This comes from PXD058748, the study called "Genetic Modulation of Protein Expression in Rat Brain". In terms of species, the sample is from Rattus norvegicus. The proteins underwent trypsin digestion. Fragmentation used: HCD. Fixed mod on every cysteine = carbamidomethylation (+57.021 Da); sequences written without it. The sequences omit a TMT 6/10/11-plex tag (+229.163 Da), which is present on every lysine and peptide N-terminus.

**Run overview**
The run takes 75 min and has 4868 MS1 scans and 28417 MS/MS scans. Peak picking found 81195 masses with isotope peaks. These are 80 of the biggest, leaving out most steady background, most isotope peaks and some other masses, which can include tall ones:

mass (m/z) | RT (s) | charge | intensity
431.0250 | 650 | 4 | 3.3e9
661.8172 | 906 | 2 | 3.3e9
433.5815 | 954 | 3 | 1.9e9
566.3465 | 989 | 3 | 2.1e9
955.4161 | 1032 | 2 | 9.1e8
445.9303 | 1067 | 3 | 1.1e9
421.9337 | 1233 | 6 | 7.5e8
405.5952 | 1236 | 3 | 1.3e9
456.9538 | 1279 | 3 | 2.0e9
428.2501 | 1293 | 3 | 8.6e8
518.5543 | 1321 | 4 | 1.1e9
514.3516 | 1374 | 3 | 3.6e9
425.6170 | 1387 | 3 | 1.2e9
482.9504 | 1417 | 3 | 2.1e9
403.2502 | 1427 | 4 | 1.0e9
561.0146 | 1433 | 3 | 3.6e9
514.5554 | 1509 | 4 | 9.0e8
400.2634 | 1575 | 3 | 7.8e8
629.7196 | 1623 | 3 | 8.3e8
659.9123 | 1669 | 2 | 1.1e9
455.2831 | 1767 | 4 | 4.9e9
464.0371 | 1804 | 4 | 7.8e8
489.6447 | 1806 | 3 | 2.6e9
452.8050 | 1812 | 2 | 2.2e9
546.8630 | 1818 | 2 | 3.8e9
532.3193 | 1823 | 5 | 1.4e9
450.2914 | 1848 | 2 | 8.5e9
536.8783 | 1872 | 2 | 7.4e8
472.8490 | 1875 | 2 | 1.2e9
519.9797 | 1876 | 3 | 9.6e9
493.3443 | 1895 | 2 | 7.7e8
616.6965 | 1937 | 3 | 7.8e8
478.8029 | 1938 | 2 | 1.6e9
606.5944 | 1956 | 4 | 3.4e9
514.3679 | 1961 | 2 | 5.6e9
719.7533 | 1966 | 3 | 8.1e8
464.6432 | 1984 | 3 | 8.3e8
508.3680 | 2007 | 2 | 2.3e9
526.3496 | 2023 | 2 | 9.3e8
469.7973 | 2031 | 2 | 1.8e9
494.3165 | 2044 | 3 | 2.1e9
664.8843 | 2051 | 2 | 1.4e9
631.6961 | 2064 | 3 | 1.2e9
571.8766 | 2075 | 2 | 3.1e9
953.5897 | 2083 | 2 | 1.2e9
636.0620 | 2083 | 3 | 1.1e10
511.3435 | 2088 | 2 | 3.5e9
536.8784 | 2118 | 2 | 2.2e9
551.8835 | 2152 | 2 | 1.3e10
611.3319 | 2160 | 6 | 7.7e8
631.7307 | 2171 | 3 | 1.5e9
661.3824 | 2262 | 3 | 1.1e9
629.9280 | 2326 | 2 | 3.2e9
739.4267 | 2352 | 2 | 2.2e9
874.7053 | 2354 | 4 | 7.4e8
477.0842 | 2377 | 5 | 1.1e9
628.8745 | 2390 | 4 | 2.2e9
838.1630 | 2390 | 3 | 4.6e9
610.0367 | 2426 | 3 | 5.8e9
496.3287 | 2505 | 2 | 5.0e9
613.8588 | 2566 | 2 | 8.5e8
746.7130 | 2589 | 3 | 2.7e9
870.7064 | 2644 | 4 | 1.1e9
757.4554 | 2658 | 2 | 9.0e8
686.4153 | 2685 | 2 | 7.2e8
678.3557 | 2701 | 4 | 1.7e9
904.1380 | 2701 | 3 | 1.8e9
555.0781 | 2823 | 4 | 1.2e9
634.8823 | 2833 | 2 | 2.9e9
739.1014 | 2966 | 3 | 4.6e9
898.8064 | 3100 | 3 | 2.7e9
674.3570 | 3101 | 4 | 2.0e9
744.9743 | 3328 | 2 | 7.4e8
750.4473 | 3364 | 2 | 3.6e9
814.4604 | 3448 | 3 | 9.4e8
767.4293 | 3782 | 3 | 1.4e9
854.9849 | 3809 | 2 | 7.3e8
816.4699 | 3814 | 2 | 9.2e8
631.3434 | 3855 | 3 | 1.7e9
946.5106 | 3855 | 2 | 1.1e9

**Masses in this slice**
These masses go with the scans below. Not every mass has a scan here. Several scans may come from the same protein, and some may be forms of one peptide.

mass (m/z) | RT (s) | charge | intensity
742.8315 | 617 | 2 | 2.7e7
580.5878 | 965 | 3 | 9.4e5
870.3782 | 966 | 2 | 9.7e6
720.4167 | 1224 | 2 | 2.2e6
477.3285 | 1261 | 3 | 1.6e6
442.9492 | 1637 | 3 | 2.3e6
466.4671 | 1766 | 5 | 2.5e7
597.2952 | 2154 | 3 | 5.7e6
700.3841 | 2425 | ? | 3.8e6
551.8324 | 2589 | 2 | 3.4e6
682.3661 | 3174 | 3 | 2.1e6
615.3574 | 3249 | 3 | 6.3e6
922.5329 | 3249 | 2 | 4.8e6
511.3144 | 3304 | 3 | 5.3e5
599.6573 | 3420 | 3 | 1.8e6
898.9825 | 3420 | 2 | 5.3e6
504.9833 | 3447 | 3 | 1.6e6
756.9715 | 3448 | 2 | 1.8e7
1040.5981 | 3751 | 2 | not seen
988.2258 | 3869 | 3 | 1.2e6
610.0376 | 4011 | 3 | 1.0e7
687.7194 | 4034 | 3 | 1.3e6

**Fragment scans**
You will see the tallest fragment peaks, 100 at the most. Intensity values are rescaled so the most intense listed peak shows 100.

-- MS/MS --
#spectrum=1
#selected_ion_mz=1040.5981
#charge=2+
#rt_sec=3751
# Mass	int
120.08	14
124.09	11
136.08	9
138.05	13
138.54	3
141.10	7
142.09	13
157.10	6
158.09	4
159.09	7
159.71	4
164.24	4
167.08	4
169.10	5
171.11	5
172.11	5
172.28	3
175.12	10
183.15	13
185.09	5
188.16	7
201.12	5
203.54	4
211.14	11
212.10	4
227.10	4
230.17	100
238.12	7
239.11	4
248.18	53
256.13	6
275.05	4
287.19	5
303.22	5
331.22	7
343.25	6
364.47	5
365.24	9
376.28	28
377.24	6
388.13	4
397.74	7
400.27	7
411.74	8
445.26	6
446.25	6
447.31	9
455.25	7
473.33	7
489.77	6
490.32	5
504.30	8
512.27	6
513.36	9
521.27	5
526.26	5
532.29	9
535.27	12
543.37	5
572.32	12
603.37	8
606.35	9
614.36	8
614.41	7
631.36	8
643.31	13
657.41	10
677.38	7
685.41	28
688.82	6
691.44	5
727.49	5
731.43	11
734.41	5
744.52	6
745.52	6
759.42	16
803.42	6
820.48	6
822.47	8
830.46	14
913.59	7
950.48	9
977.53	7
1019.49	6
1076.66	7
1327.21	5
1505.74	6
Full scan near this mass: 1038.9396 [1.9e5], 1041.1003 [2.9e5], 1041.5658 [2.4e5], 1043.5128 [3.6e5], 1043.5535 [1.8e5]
Call: TNSVQAFLGLEMLAK, probability 99%
Fragment assignments: 230.17 [cleaved tag], 376.28 [y1], 759.42 [b5], 830.46 [b6], 120.08 [F immonium], 731.43 [a5], 447.31 [y2], 532.29 [b3], 504.30 [a3], 631.36 [b4], 603.37 [a4], 331.22 [b1], 977.53 [b7], 820.48 [y5], 445.26 [b2], 691.44 [y4], 303.22 [a1], 543.37 [y3-17]

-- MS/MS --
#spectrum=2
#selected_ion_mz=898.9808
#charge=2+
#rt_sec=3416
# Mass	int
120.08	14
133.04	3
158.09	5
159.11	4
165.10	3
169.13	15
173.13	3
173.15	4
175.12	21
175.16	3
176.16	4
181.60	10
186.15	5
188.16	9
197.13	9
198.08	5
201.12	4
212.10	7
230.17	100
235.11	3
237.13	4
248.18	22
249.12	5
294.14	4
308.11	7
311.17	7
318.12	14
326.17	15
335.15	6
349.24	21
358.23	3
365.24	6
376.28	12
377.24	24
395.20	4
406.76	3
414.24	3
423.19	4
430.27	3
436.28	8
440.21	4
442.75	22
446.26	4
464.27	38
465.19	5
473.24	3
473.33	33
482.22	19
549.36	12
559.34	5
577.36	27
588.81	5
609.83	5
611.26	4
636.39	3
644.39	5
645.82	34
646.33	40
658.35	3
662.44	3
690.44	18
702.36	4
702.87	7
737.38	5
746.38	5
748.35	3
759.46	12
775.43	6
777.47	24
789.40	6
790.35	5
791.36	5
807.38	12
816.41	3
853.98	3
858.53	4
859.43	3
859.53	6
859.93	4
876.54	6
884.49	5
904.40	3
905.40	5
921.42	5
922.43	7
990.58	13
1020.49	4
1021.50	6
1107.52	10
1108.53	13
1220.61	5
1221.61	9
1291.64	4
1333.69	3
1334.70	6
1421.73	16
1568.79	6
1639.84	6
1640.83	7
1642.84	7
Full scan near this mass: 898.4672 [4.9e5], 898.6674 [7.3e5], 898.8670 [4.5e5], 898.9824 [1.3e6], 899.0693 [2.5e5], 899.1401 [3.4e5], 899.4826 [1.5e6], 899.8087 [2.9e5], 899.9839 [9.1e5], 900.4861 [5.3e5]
Call: FSLLSVNPVEFCR, probability 99%
Fragment assignments: 230.17 [cleaved tag], 464.27 [b2], 577.36 [b3], 777.47 [b5], 377.24 [b1], 175.12 [y1], 349.24 [a1], 482.22 [y3], 690.44 [b4], 326.17 [PVE internal], 318.12 [y2-17], 120.08 [F immonium], 1108.53 [y9 iso1], 990.58 [b7], 759.46 [b5-18], 549.36 [a3], 807.38 [y6], 1107.52 [y9], 436.28 [a2], 311.17 [VNP internal], 335.15 [y2], 876.54 [b6], 921.42 [y7], 790.35 [y6-17], 559.34 [b3-18], 465.19 [y3-17], 1220.61 [y10], 158.09 [y1-17], 611.26 [y4], 446.26 [b2-18], 1020.49 [y8], 858.53 [b6-18], 440.21 [NPVE internal], 904.40 [y7-17], 662.44 [a4], 414.24 [LSVN internal], 473.24 [PVEF internal], 133.04 [C(cam) immonium], 1333.69 [y11]

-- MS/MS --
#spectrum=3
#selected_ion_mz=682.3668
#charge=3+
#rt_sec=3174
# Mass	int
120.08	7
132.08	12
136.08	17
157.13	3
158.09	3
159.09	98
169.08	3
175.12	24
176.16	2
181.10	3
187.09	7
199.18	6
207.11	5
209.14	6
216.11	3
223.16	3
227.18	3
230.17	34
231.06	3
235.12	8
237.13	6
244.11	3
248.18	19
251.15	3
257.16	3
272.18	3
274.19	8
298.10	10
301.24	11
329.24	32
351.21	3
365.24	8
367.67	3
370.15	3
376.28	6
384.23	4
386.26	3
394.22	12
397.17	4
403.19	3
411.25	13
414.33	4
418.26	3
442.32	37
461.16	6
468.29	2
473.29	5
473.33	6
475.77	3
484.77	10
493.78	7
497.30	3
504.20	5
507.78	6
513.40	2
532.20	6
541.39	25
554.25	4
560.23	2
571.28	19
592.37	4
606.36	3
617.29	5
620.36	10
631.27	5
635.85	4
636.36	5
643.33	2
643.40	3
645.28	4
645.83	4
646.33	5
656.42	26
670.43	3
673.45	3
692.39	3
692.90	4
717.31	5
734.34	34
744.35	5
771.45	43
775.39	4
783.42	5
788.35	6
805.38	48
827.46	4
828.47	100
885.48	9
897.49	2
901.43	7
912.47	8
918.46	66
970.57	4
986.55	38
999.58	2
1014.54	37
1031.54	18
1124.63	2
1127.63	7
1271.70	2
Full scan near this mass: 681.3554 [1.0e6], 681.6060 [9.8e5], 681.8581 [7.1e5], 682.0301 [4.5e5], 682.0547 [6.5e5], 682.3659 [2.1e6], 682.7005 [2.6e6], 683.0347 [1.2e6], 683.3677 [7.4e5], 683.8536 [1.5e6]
Call: VLVDDGWILAYCHVR, probability 99%
Fragment assignments: 828.47 [b6], 159.09 [W immonium], 918.46 [y7], 805.38 [y6], 771.45 [b5], 986.55 [a7], 1014.54 [b7], 442.32 [b2], 734.34 [y5], 230.17 [cleaved tag], 329.24 [b1], 656.42 [b4], 541.39 [b3], 175.12 [y1], 571.28 [y4], 1031.54 [y8], 136.08 [Y immonium], 411.25 [y3], 394.22 [y3-17], 301.24 [a1], 298.10 [CH internal], 274.19 [y2], 1127.63 [b8], 901.43 [y7-17], 461.16 [YCH internal], 237.13 [HV internal], 788.35 [y6-17], 199.18 [IL-28 internal], 209.14 [HV-28 internal], 532.20 [AYCH internal], 717.31 [y5-17], 397.17 [CHV internal], 554.25 [y4-17], 414.33 [a2], 367.67 [y5^2], 231.06 [DD internal], 244.11 [GW internal], 158.09 [y1-17], 216.11 [GW-28 internal], 257.16 [y2-17], 227.18 [IL internal], 403.19 [y6^2], 560.23 [YCHV internal], 513.40 [a3]

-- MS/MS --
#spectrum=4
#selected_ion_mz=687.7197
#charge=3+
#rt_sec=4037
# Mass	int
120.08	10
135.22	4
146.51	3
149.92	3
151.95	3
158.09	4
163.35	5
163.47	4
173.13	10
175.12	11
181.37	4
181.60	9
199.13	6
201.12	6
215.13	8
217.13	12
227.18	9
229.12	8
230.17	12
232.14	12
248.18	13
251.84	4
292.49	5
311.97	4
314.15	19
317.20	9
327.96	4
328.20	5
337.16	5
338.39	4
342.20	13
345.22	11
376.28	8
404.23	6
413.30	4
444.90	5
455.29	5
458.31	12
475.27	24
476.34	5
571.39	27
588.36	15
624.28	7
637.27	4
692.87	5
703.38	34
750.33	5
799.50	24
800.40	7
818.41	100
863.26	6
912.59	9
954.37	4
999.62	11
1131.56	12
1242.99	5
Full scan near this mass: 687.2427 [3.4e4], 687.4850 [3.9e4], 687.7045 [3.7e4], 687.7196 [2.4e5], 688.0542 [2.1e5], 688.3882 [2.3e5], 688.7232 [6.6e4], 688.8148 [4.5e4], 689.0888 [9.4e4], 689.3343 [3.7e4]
Call: SSALDDPFSILDLLLGR, probability 99%
Fragment assignments: 818.41 [b6], 703.38 [b5], 571.39 [y5], 799.50 [y7], 475.27 [b3], 588.36 [b4], 342.20 [ILD internal], 232.14 [y2], 230.17 [cleaved tag], 458.31 [y4], 1131.56 [b9-18], 999.62 [y9], 345.22 [y3], 175.12 [y1], 120.08 [F immonium], 173.13 [SI-28 internal], 912.59 [y8], 317.20 [b1], 227.18 [IL internal], 229.12 [LD internal], 800.40 [b6-18], 404.23 [b2], 201.12 [SI internal], 455.29 [ILDL internal], 328.20 [y3-17], 158.09 [y1-17]

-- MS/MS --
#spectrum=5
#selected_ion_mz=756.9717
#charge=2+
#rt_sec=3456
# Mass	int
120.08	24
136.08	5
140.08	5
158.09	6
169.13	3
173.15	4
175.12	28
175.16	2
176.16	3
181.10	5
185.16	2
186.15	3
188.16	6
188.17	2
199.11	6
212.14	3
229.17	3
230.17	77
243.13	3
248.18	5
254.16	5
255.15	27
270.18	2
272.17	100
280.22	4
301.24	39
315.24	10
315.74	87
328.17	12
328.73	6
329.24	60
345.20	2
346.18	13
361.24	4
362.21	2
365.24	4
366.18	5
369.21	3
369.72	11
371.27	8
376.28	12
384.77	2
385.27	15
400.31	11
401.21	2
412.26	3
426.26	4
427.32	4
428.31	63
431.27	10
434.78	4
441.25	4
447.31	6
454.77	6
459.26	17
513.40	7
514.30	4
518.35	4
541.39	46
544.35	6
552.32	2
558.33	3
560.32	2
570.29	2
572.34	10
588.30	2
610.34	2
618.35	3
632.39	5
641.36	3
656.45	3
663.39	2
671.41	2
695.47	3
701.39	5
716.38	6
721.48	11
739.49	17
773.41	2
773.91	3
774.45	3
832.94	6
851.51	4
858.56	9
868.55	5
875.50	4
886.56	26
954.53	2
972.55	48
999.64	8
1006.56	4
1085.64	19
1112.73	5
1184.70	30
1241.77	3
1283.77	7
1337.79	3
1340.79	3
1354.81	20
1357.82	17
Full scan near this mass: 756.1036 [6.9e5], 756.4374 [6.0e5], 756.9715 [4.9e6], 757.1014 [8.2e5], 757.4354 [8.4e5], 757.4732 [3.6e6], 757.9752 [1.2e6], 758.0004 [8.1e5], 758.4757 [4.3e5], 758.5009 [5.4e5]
Call: VVLPTFILEPR, probability 99%
Fragment assignments: 272.17 [y2], 230.17 [cleaved tag], 428.31 [b2], 329.24 [b1], 972.55 [y8], 541.39 [b3], 301.24 [a1], 1184.70 [y10], 175.12 [y1], 255.15 [y2-17], 886.56 [b6], 120.08 [F immonium], 1085.64 [y9], 739.49 [b5], 459.26 [LPTF internal], 346.18 [PTF internal], 328.17 [PTF-18 internal], 721.48 [b5-18], 400.31 [a2], 572.34 [PTFIL internal], 858.56 [a6], 999.64 [b7], 513.40 [a3], 199.11 [PT internal], 158.09 [y1-17], 701.39 [PTFILE internal], 1112.73 [b8], 254.16 [y2-18], 181.10 [PT-18 internal], 868.55 [b6-18], 514.30 [y4], 875.50 [y7], 243.13 [LE internal], 1241.77 [b9], 774.45 [y6], 954.53 [y8-18], 362.21 [TFI internal], 401.21 [y3]

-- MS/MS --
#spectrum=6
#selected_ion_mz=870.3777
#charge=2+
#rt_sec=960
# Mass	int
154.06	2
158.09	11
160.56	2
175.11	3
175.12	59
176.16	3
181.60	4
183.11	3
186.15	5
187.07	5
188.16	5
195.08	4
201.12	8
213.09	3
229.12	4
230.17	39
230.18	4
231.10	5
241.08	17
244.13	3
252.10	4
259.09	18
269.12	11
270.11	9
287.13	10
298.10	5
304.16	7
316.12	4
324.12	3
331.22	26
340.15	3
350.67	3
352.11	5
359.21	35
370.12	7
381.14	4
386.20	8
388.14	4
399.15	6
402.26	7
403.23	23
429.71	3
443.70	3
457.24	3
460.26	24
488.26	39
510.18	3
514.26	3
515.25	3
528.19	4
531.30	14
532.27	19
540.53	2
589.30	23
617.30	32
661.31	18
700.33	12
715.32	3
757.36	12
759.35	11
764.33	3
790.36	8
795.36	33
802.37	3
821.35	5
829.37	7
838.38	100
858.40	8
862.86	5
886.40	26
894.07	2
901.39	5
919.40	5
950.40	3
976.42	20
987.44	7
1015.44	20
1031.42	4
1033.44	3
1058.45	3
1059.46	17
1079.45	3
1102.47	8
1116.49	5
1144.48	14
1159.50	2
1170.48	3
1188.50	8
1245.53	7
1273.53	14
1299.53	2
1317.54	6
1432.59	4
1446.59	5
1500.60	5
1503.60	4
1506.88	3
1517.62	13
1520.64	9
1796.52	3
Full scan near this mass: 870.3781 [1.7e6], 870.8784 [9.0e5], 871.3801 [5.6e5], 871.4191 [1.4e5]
Call: EEEM(+15.99)GEEEEVER, probability 99%
Fragment assignments: 838.38 [parent-64^2], 175.12 [y1], 230.17 [cleaved tag], 488.26 [b2], 359.21 [b1], 617.30 [b3], 331.22 [a1], 886.40 [b6-64], 460.26 [a2], 403.23 [y3], 589.30 [a3], 1015.44 [b7-64], 976.42 [y8], 532.27 [y4], 661.31 [y5], 1059.46 [y9-64], 1273.53 [b9-64], 1144.48 [b8-64], 700.33 [b4-64], 757.36 [b5-64], 158.09 [y1-17], 287.13 [y2-17], 386.20 [y3-17], 790.36 [y6], 1188.50 [y10-64], 370.12 [EEE-18 internal], 304.16 [y2], 1317.54 [y11-64], 901.39 [y7-18], 919.40 [y7], 298.10 [GEE-18 internal], 821.35 [b5], 388.14 [EEE internal], 316.12 [GEE internal], 764.33 [b4], 514.26 [y4-18], 515.25 [y4-17], 950.40 [b6], 1079.45 [b7]

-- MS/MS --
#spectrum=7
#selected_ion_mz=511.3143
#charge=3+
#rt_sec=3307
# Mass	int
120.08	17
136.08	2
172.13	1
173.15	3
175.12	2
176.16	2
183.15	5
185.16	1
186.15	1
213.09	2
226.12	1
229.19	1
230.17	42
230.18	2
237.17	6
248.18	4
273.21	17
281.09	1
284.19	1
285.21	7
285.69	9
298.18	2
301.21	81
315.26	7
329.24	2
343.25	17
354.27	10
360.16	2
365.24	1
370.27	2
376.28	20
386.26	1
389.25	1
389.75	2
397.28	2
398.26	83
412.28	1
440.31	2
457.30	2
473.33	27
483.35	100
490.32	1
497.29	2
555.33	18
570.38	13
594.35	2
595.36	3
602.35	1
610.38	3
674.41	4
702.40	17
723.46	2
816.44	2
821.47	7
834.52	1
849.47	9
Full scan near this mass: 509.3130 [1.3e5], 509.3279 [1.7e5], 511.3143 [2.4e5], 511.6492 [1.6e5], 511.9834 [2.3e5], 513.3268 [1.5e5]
Call: IPDFFIPPK, probability 99%
Fragment assignments: 230.17 [cleaved tag], 473.33 [y2], 376.28 [y1], 555.33 [b3], 120.08 [F immonium], 343.25 [b1], 702.40 [b4], 570.38 [y3], 849.47 [b5], 285.69 [y3^2], 315.26 [a1], 821.47 [a5], 237.17 [y2^2], 674.41 [a4], 360.16 [PDF internal], 440.31 [b2]

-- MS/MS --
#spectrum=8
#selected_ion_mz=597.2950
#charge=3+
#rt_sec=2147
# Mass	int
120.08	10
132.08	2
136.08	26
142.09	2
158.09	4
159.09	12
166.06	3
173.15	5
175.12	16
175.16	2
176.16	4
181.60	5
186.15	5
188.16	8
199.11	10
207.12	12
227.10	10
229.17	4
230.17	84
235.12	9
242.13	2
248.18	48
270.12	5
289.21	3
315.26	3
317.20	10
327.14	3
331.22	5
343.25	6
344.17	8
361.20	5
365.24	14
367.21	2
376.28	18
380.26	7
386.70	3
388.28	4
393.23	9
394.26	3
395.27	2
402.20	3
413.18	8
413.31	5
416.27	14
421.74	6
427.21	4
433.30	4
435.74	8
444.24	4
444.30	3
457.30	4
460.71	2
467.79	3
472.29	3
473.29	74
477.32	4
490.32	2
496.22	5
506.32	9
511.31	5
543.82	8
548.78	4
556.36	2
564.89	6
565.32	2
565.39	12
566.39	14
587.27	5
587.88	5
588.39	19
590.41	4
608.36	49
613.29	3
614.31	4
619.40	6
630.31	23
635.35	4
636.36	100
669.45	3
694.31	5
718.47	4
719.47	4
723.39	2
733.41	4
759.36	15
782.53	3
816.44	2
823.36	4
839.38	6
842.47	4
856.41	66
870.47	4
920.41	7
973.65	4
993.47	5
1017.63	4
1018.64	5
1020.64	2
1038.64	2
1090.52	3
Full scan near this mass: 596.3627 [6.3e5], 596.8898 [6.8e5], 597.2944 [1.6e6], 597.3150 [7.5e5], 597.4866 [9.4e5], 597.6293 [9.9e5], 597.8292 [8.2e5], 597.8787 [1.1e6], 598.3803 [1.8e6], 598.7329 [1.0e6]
Call: SVGYPHPEWM(+15.99)WR, probability 99%
Fragment assignments: 636.36 [b4], 230.17 [cleaved tag], 473.29 [b3], 856.41 [y6-64], 608.36 [a4], 136.08 [Y immonium], 630.31 [y4-64], 175.12 [y1], 759.36 [y5-64], 416.27 [b2], 159.09 [W immonium], 317.20 [b1], 413.18 [PEW internal], 435.74 [b6^2], 344.17 [y2-17], 920.41 [y6], 361.20 [y2], 694.31 [y4], 993.47 [y7-64], 388.28 [a2], 444.24 [y3-64], 870.47 [b6], 842.47 [a6], 548.78 [b8^2], 158.09 [y1-17], 823.36 [y5], 733.41 [b5], 1090.52 [y8-64], 289.21 [a1], 460.71 [y6^2]

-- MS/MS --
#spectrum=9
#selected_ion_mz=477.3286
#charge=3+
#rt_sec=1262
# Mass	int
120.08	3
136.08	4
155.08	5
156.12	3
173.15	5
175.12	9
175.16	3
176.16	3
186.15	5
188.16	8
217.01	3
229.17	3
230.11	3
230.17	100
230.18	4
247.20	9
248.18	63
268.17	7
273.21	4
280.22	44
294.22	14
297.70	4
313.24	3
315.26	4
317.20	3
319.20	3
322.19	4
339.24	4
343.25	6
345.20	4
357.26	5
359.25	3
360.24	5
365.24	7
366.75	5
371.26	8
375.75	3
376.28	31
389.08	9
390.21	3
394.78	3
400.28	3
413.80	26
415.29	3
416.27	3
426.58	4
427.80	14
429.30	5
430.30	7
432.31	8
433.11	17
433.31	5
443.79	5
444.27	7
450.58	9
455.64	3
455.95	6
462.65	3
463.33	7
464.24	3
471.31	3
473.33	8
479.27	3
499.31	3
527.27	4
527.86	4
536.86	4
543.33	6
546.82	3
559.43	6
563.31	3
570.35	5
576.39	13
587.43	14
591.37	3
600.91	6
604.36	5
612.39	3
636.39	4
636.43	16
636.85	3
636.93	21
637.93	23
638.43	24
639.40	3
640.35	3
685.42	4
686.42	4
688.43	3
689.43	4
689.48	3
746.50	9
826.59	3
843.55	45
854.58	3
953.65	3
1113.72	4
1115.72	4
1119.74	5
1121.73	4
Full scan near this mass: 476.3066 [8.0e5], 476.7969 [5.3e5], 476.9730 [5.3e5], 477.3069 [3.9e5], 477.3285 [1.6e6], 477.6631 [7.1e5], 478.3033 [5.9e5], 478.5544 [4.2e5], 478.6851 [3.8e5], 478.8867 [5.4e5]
Call: KPGLVTK, probability 98%
Fragment assignments: 230.17 [cleaved tag], 843.55 [y6], 376.28 [y1], 427.80 [b4^2], 587.43 [b1], 294.22 [b1^2], 576.39 [y3], 746.50 [y5], 371.26 [b3^2], 268.17 [PGL internal], 365.24 [y5-17^2], 559.43 [a1], 527.86 [b6^2], 854.58 [b4], 689.48 [y4], 826.59 [a4], 953.65 [b5], 359.25 [y1-17]

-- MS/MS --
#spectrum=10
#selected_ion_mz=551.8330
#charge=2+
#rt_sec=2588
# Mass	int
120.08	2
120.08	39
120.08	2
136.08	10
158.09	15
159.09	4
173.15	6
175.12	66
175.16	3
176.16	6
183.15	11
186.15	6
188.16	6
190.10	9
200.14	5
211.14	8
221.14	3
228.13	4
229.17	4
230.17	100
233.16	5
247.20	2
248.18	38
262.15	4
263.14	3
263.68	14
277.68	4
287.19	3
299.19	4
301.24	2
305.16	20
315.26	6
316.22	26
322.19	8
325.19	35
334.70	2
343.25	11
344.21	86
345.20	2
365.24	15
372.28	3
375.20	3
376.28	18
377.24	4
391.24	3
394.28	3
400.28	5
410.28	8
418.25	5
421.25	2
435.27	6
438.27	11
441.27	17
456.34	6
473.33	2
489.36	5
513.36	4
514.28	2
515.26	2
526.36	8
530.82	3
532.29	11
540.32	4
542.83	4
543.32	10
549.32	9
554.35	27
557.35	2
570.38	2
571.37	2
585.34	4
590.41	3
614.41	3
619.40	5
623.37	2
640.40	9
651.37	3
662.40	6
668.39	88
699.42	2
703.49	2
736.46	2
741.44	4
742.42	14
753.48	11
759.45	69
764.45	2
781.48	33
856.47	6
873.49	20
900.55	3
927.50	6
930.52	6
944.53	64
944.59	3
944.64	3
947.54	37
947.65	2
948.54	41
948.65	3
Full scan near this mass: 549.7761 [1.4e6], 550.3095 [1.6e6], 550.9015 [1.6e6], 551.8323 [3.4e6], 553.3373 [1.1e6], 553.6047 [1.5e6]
Call: NPLNLFR, probability 99%
Fragment assignments: 230.17 [cleaved tag], 668.39 [b4], 344.21 [b1], 759.45 [y6], 175.12 [y1], 120.08 [F immonium], 325.19 [PLN internal], 781.48 [b5], 554.35 [b3], 316.22 [a1], 305.16 [y2-17], 441.27 [b2], 158.09 [y1-17], 742.42 [y6-17], 753.48 [a5], 438.27 [PLNL internal], 183.15 [PL-28 internal], 532.29 [y4-17], 543.32 [parent-17^2], 640.40 [a4], 549.32 [y4], 526.36 [a3], 322.19 [y2], 211.14 [PL internal], 662.40 [y5], 435.27 [y3], 200.14 [LN-28 internal], 418.25 [y3-17], 228.13 [LN internal], 585.34 [PLNLF internal], 542.83 [parent-18^2], 651.37 [b4-17], 375.20 [NLF internal], 764.45 [b5-17]

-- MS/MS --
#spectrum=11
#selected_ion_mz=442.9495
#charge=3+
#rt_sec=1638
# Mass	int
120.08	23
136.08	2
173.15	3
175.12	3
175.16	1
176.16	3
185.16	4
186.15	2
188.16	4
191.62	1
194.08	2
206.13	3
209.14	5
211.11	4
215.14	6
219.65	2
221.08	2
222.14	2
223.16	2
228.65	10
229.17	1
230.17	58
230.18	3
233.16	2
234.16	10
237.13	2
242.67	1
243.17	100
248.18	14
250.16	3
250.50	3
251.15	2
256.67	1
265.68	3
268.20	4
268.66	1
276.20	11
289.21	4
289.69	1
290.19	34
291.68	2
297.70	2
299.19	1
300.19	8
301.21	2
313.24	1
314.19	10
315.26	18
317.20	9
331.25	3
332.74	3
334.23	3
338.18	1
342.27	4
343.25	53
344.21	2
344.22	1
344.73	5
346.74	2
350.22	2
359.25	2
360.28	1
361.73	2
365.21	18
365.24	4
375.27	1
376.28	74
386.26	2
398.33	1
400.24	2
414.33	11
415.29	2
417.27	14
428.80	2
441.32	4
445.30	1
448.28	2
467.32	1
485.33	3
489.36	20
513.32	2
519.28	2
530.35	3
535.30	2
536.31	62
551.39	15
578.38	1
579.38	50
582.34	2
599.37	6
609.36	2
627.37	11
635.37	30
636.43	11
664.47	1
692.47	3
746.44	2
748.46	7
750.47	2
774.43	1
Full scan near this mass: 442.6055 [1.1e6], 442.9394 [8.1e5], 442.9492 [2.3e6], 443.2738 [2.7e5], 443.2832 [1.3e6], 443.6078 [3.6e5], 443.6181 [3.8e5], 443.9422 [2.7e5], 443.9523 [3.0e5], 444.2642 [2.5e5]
Call: IVHLVCK, probability 95%
Fragment assignments: 376.28 [y1], 536.31 [y2], 230.17 [cleaved tag], 343.25 [b1], 579.38 [b3], 290.19 [b3^2], 635.37 [y3], 315.26 [a1], 551.39 [a3], 414.33 [a2], 748.46 [y4], 692.47 [b4], 359.25 [y1-17], 223.16 [HL-28 internal], 251.15 [HL internal], 346.74 [b4^2], 350.22 [VHL internal], 237.13 [VH internal], 519.28 [y2-17], 268.66 [y2^2], 664.47 [a4]

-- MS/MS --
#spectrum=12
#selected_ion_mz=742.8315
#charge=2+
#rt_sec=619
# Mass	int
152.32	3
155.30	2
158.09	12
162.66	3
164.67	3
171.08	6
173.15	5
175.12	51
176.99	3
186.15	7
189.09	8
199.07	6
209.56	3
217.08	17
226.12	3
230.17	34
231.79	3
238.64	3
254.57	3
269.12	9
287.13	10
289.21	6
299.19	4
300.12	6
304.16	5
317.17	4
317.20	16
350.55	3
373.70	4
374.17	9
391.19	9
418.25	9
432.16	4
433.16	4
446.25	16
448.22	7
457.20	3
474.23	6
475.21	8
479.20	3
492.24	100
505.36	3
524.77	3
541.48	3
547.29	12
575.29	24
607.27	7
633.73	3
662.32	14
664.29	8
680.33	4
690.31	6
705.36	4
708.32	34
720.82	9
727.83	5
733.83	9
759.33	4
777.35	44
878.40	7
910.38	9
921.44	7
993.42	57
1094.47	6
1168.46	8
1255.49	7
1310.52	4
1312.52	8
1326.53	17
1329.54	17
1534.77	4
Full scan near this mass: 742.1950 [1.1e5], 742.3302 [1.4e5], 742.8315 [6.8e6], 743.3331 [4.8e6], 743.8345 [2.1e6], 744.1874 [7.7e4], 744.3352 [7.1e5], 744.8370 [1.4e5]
Call: SEESDTDTSER, probability 99%
Fragment assignments: 492.24 [y4], 993.42 [b7], 175.12 [y1], 777.35 [b5], 230.17 [cleaved tag], 708.32 [y6], 575.29 [b3], 217.08 [ES internal], 446.25 [b2], 317.20 [b1], 662.32 [b4], 547.29 [a3], 158.09 [y1-17], 287.13 [y2-17], 374.17 [y3-17], 733.83 [parent-18^2], 418.25 [a2], 910.38 [y8], 391.19 [y3], 475.21 [y4-17], 1168.46 [y10], 189.09 [TS internal], 607.27 [y5], 878.40 [b6], 474.23 [y4-18], 690.31 [y6-18], 289.21 [a1], 199.07 [ES-18 internal], 171.08 [TS-18 internal], 1094.47 [b8], 304.16 [y2], 759.33 [b5-18], 433.16 [ESDT internal]

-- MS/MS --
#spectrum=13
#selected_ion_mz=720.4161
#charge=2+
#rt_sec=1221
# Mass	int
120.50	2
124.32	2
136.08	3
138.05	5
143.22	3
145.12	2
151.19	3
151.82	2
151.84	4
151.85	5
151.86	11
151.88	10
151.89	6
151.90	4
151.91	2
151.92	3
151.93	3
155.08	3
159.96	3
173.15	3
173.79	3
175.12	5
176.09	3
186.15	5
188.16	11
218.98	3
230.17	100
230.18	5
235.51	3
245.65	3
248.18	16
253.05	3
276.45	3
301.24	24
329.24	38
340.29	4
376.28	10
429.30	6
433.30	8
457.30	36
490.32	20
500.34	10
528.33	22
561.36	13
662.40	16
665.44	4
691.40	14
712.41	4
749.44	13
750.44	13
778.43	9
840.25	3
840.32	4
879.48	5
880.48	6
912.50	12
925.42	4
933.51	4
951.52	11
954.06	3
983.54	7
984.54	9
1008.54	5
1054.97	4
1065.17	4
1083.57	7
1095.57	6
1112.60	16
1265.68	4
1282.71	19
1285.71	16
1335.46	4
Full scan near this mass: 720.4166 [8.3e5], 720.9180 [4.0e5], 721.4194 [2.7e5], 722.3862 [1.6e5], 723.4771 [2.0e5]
Call: VQAYSTAGGK, probability 99%
Fragment assignments: 230.17 [cleaved tag], 329.24 [b1], 457.30 [b2], 301.24 [a1], 528.33 [b3], 490.32 [y3], 662.40 [y5], 691.40 [b4], 750.44 [a5], 749.44 [y6], 561.36 [y4], 912.50 [y7], 500.34 [a3], 376.28 [y1], 778.43 [b5], 433.30 [y2], 983.54 [y8], 429.30 [a2], 879.48 [b6], 136.08 [Y immonium]

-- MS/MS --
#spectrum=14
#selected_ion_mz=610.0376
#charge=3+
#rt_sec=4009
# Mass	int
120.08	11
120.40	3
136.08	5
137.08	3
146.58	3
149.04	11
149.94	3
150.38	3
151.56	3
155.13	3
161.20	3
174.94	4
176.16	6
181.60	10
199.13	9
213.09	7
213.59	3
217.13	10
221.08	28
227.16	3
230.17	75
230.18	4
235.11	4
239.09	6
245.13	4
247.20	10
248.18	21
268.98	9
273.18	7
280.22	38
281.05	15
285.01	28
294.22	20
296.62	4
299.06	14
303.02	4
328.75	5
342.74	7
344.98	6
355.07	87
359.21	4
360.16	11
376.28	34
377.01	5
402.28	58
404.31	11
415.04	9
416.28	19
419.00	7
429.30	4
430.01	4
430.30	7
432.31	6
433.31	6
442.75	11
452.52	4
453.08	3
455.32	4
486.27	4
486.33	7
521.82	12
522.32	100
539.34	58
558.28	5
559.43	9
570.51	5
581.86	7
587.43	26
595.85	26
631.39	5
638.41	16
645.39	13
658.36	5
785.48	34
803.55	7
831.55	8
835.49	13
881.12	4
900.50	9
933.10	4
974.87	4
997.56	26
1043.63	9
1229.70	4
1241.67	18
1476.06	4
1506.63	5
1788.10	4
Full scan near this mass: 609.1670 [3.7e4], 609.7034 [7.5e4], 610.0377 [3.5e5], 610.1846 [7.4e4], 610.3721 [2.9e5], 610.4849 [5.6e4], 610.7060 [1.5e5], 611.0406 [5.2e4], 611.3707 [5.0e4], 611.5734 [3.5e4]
Call: KPFPDFVYK, probability 99%
Fragment assignments: 522.32 [b5^2], 230.17 [cleaved tag], 539.34 [y2], 376.28 [y1], 785.48 [y4], 997.56 [y6], 587.43 [b1], 595.85 [b6^2], 294.22 [b1^2], 416.28 [b3^2], 1241.67 [y8], 638.41 [y3], 645.39 [b7^2], 360.16 [FPD internal], 120.08 [F immonium], 1043.63 [b5], 559.43 [a1], 900.50 [y5], 831.55 [b3], 803.55 [a3], 342.74 [b2^2], 136.08 [Y immonium]

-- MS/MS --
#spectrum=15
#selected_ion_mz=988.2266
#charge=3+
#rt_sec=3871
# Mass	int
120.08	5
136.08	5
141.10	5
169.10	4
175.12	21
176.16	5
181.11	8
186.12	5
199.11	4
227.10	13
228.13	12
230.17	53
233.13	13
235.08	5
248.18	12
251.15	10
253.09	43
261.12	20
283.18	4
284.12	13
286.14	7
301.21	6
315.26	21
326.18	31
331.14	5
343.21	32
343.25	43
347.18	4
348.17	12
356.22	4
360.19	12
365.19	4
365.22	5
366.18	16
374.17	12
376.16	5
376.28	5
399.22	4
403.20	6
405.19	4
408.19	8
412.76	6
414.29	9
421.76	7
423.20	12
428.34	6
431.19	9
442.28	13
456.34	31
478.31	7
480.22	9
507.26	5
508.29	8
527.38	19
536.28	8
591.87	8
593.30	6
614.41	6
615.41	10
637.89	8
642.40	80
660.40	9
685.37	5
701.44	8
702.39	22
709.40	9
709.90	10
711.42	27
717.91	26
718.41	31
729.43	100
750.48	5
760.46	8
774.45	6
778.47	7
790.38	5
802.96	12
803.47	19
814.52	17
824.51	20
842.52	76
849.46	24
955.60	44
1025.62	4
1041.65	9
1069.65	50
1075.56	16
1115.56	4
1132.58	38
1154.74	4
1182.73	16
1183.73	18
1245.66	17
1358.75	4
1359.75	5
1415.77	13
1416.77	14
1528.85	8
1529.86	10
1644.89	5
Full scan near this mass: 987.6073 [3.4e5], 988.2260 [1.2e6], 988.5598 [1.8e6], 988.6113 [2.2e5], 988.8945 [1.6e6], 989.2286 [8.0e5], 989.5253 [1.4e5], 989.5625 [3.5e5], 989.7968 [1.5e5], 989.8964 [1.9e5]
Call: IIADSILNLHDLGLIGPEFPYVPAR, probability 99%
Fragment assignments: 729.43 [b5], 642.40 [b4], 842.52 [b6], 230.17 [cleaved tag], 1069.65 [b8], 955.60 [b7], 343.25 [b1], 253.09 [HD internal], 1132.58 [y10], 343.21 [y3], 456.34 [b2], 326.18 [y3-17], 718.41 [b11^2 iso1], 711.42 [b5-18], 717.91 [b11^2], 849.46 [y7], 702.39 [y6], 175.12 [y1], 315.26 [a1], 261.12 [PY internal], 824.51 [b6-18], 803.47 [b13^2 iso1], 527.38 [b3], 1183.73 [b9 iso1], 814.52 [a6], 1245.66 [y11], 366.18 [LHD internal], 1075.56 [y9], 1182.73 [b9], 1416.77 [y13 iso1], 1415.77 [y13], 284.12 [GPE internal], 442.28 [y4], 233.13 [PY-28 internal], 227.10 [PE internal], 360.19 [PYV internal], 423.20 [HDLG internal], 802.96 [b13^2], 228.13 [LN internal], 374.17 [PEF internal], 709.90 [b11-17^2 iso1], 1529.86 [y14 iso1], 251.15 [LH internal], 480.22 [NLHD internal], 1041.65 [a8], 709.40 [b11-17^2], 431.19 [GPEF internal], 660.40 [b10^2], 1528.85 [y14], 408.19 [FPY internal], 701.44 [a5], 286.14 [DLG internal], 774.45 [b12^2], 614.41 [a4], 428.34 [a2], 1359.75 [y12 iso1], 120.08 [F immonium], 141.10 [PA-28 internal], 136.08 [Y immonium], 507.26 [FPYV internal], 685.37 [y6-17], 1154.74 [a9], 169.10 [PA internal], 399.22 [DLGL internal], 1358.75 [y12], 1115.56 [y10-17], 365.19 [NLH internal], 199.11 [PE-28 internal]

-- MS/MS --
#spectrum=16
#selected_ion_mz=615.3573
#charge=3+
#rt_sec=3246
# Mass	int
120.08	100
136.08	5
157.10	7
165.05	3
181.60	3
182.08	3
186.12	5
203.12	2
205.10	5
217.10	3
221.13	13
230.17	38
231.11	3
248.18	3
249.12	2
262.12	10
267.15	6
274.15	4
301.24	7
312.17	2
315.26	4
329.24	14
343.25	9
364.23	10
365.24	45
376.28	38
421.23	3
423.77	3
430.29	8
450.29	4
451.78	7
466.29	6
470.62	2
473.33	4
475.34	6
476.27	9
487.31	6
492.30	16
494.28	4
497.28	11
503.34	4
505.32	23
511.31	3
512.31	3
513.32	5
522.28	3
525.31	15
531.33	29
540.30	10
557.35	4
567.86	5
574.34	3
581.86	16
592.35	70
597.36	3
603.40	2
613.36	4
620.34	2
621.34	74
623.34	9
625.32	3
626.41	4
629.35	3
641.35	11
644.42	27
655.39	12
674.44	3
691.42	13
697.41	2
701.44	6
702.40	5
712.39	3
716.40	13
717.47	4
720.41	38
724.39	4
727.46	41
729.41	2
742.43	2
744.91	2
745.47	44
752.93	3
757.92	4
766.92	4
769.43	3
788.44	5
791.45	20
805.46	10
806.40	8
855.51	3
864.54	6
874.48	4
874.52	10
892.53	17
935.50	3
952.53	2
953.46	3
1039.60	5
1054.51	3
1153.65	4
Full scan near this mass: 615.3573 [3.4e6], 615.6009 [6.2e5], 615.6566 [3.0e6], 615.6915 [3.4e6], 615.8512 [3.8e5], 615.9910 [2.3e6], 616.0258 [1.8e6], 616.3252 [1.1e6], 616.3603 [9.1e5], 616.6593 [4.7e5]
Call: ISTLTFFNVSEK, probability 99%
Fragment assignments: 120.08 [F immonium], 592.35 [y3], 745.47 [b5], 727.46 [b5-18], 230.17 [cleaved tag], 376.28 [y1], 531.33 [b3], 644.42 [b4], 505.32 [y2], 892.53 [b6], 221.13 [TF-28 internal], 691.42 [y4], 805.46 [y5], 874.52 [b6-18], 262.12 [FN internal], 343.25 [b1], 430.29 [b2], 487.31 [y2-18], 864.54 [a6], 513.32 [b3-18], 788.44 [y5-17], 1039.60 [b7], 315.26 [a1], 503.34 [a3], 717.47 [a5], 1153.65 [b8], 626.41 [b4-18], 574.34 [y3-18], 935.50 [y6-17], 231.11 [TF-18 internal], 249.12 [TF internal], 952.53 [y6]

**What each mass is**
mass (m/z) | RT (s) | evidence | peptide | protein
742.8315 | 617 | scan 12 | SEESDTDTSER | Osbpl8
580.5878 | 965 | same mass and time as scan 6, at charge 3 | EEEM(+15.99)GEEEEVER | Chd4
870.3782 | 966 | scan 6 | EEEM(+15.99)GEEEEVER | Chd4
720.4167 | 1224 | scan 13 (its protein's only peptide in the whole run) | VQAYSTAGGK | Gja1 (rests on one peptide)
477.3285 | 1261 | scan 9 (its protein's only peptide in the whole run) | KPGLVTK | Aldh1l2 (rests on one peptide)
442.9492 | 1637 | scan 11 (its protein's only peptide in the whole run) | IVHLVCK | Ptpdc1 (rests on one peptide)
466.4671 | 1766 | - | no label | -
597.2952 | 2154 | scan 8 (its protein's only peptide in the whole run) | SVGYPHPEWM(+15.99)WR | Nptn (rests on one peptide)
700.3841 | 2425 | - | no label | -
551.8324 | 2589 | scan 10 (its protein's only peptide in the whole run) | NPLNLFR | St7l (or a close relative) (rests on one peptide)
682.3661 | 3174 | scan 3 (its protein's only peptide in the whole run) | VLVDDGWILAYCHVR | Prepl (rests on one peptide)
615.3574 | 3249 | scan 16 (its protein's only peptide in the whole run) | ISTLTFFNVSEK | Opcml (rests on one peptide)
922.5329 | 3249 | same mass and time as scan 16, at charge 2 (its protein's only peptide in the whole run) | ISTLTFFNVSEK | Opcml (rests on one peptide)
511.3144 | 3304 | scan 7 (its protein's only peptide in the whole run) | IPDFFIPPK | C2cd4c (rests on one peptide)
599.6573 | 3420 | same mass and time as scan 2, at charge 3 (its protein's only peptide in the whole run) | FSLLSVNPVEFCR | Angel2 (rests on one peptide)
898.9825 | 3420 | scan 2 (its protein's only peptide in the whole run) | FSLLSVNPVEFCR | Angel2 (rests on one peptide)
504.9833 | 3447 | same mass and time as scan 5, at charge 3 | VVLPTFILEPR | Osbpl8
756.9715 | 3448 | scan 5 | VVLPTFILEPR | Osbpl8
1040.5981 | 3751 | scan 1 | TNSVQAFLGLEMLAK | Synj1
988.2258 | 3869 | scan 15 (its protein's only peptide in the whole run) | IIADSILNLHDLGLIGPEFPYVPAR | Hdac11 (rests on one peptide)
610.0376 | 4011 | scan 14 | KPFPDFVYK | Dpysl2
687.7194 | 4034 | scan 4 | SSALDDPFSILDLLLGR | Hax1

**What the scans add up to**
- Scans 5 and 12: 2 peptides of Oxysterol-binding protein (Osbpl8, A0A0G2JXN8). These scans cover residues 371-381 and 444-454 of its 910 residues.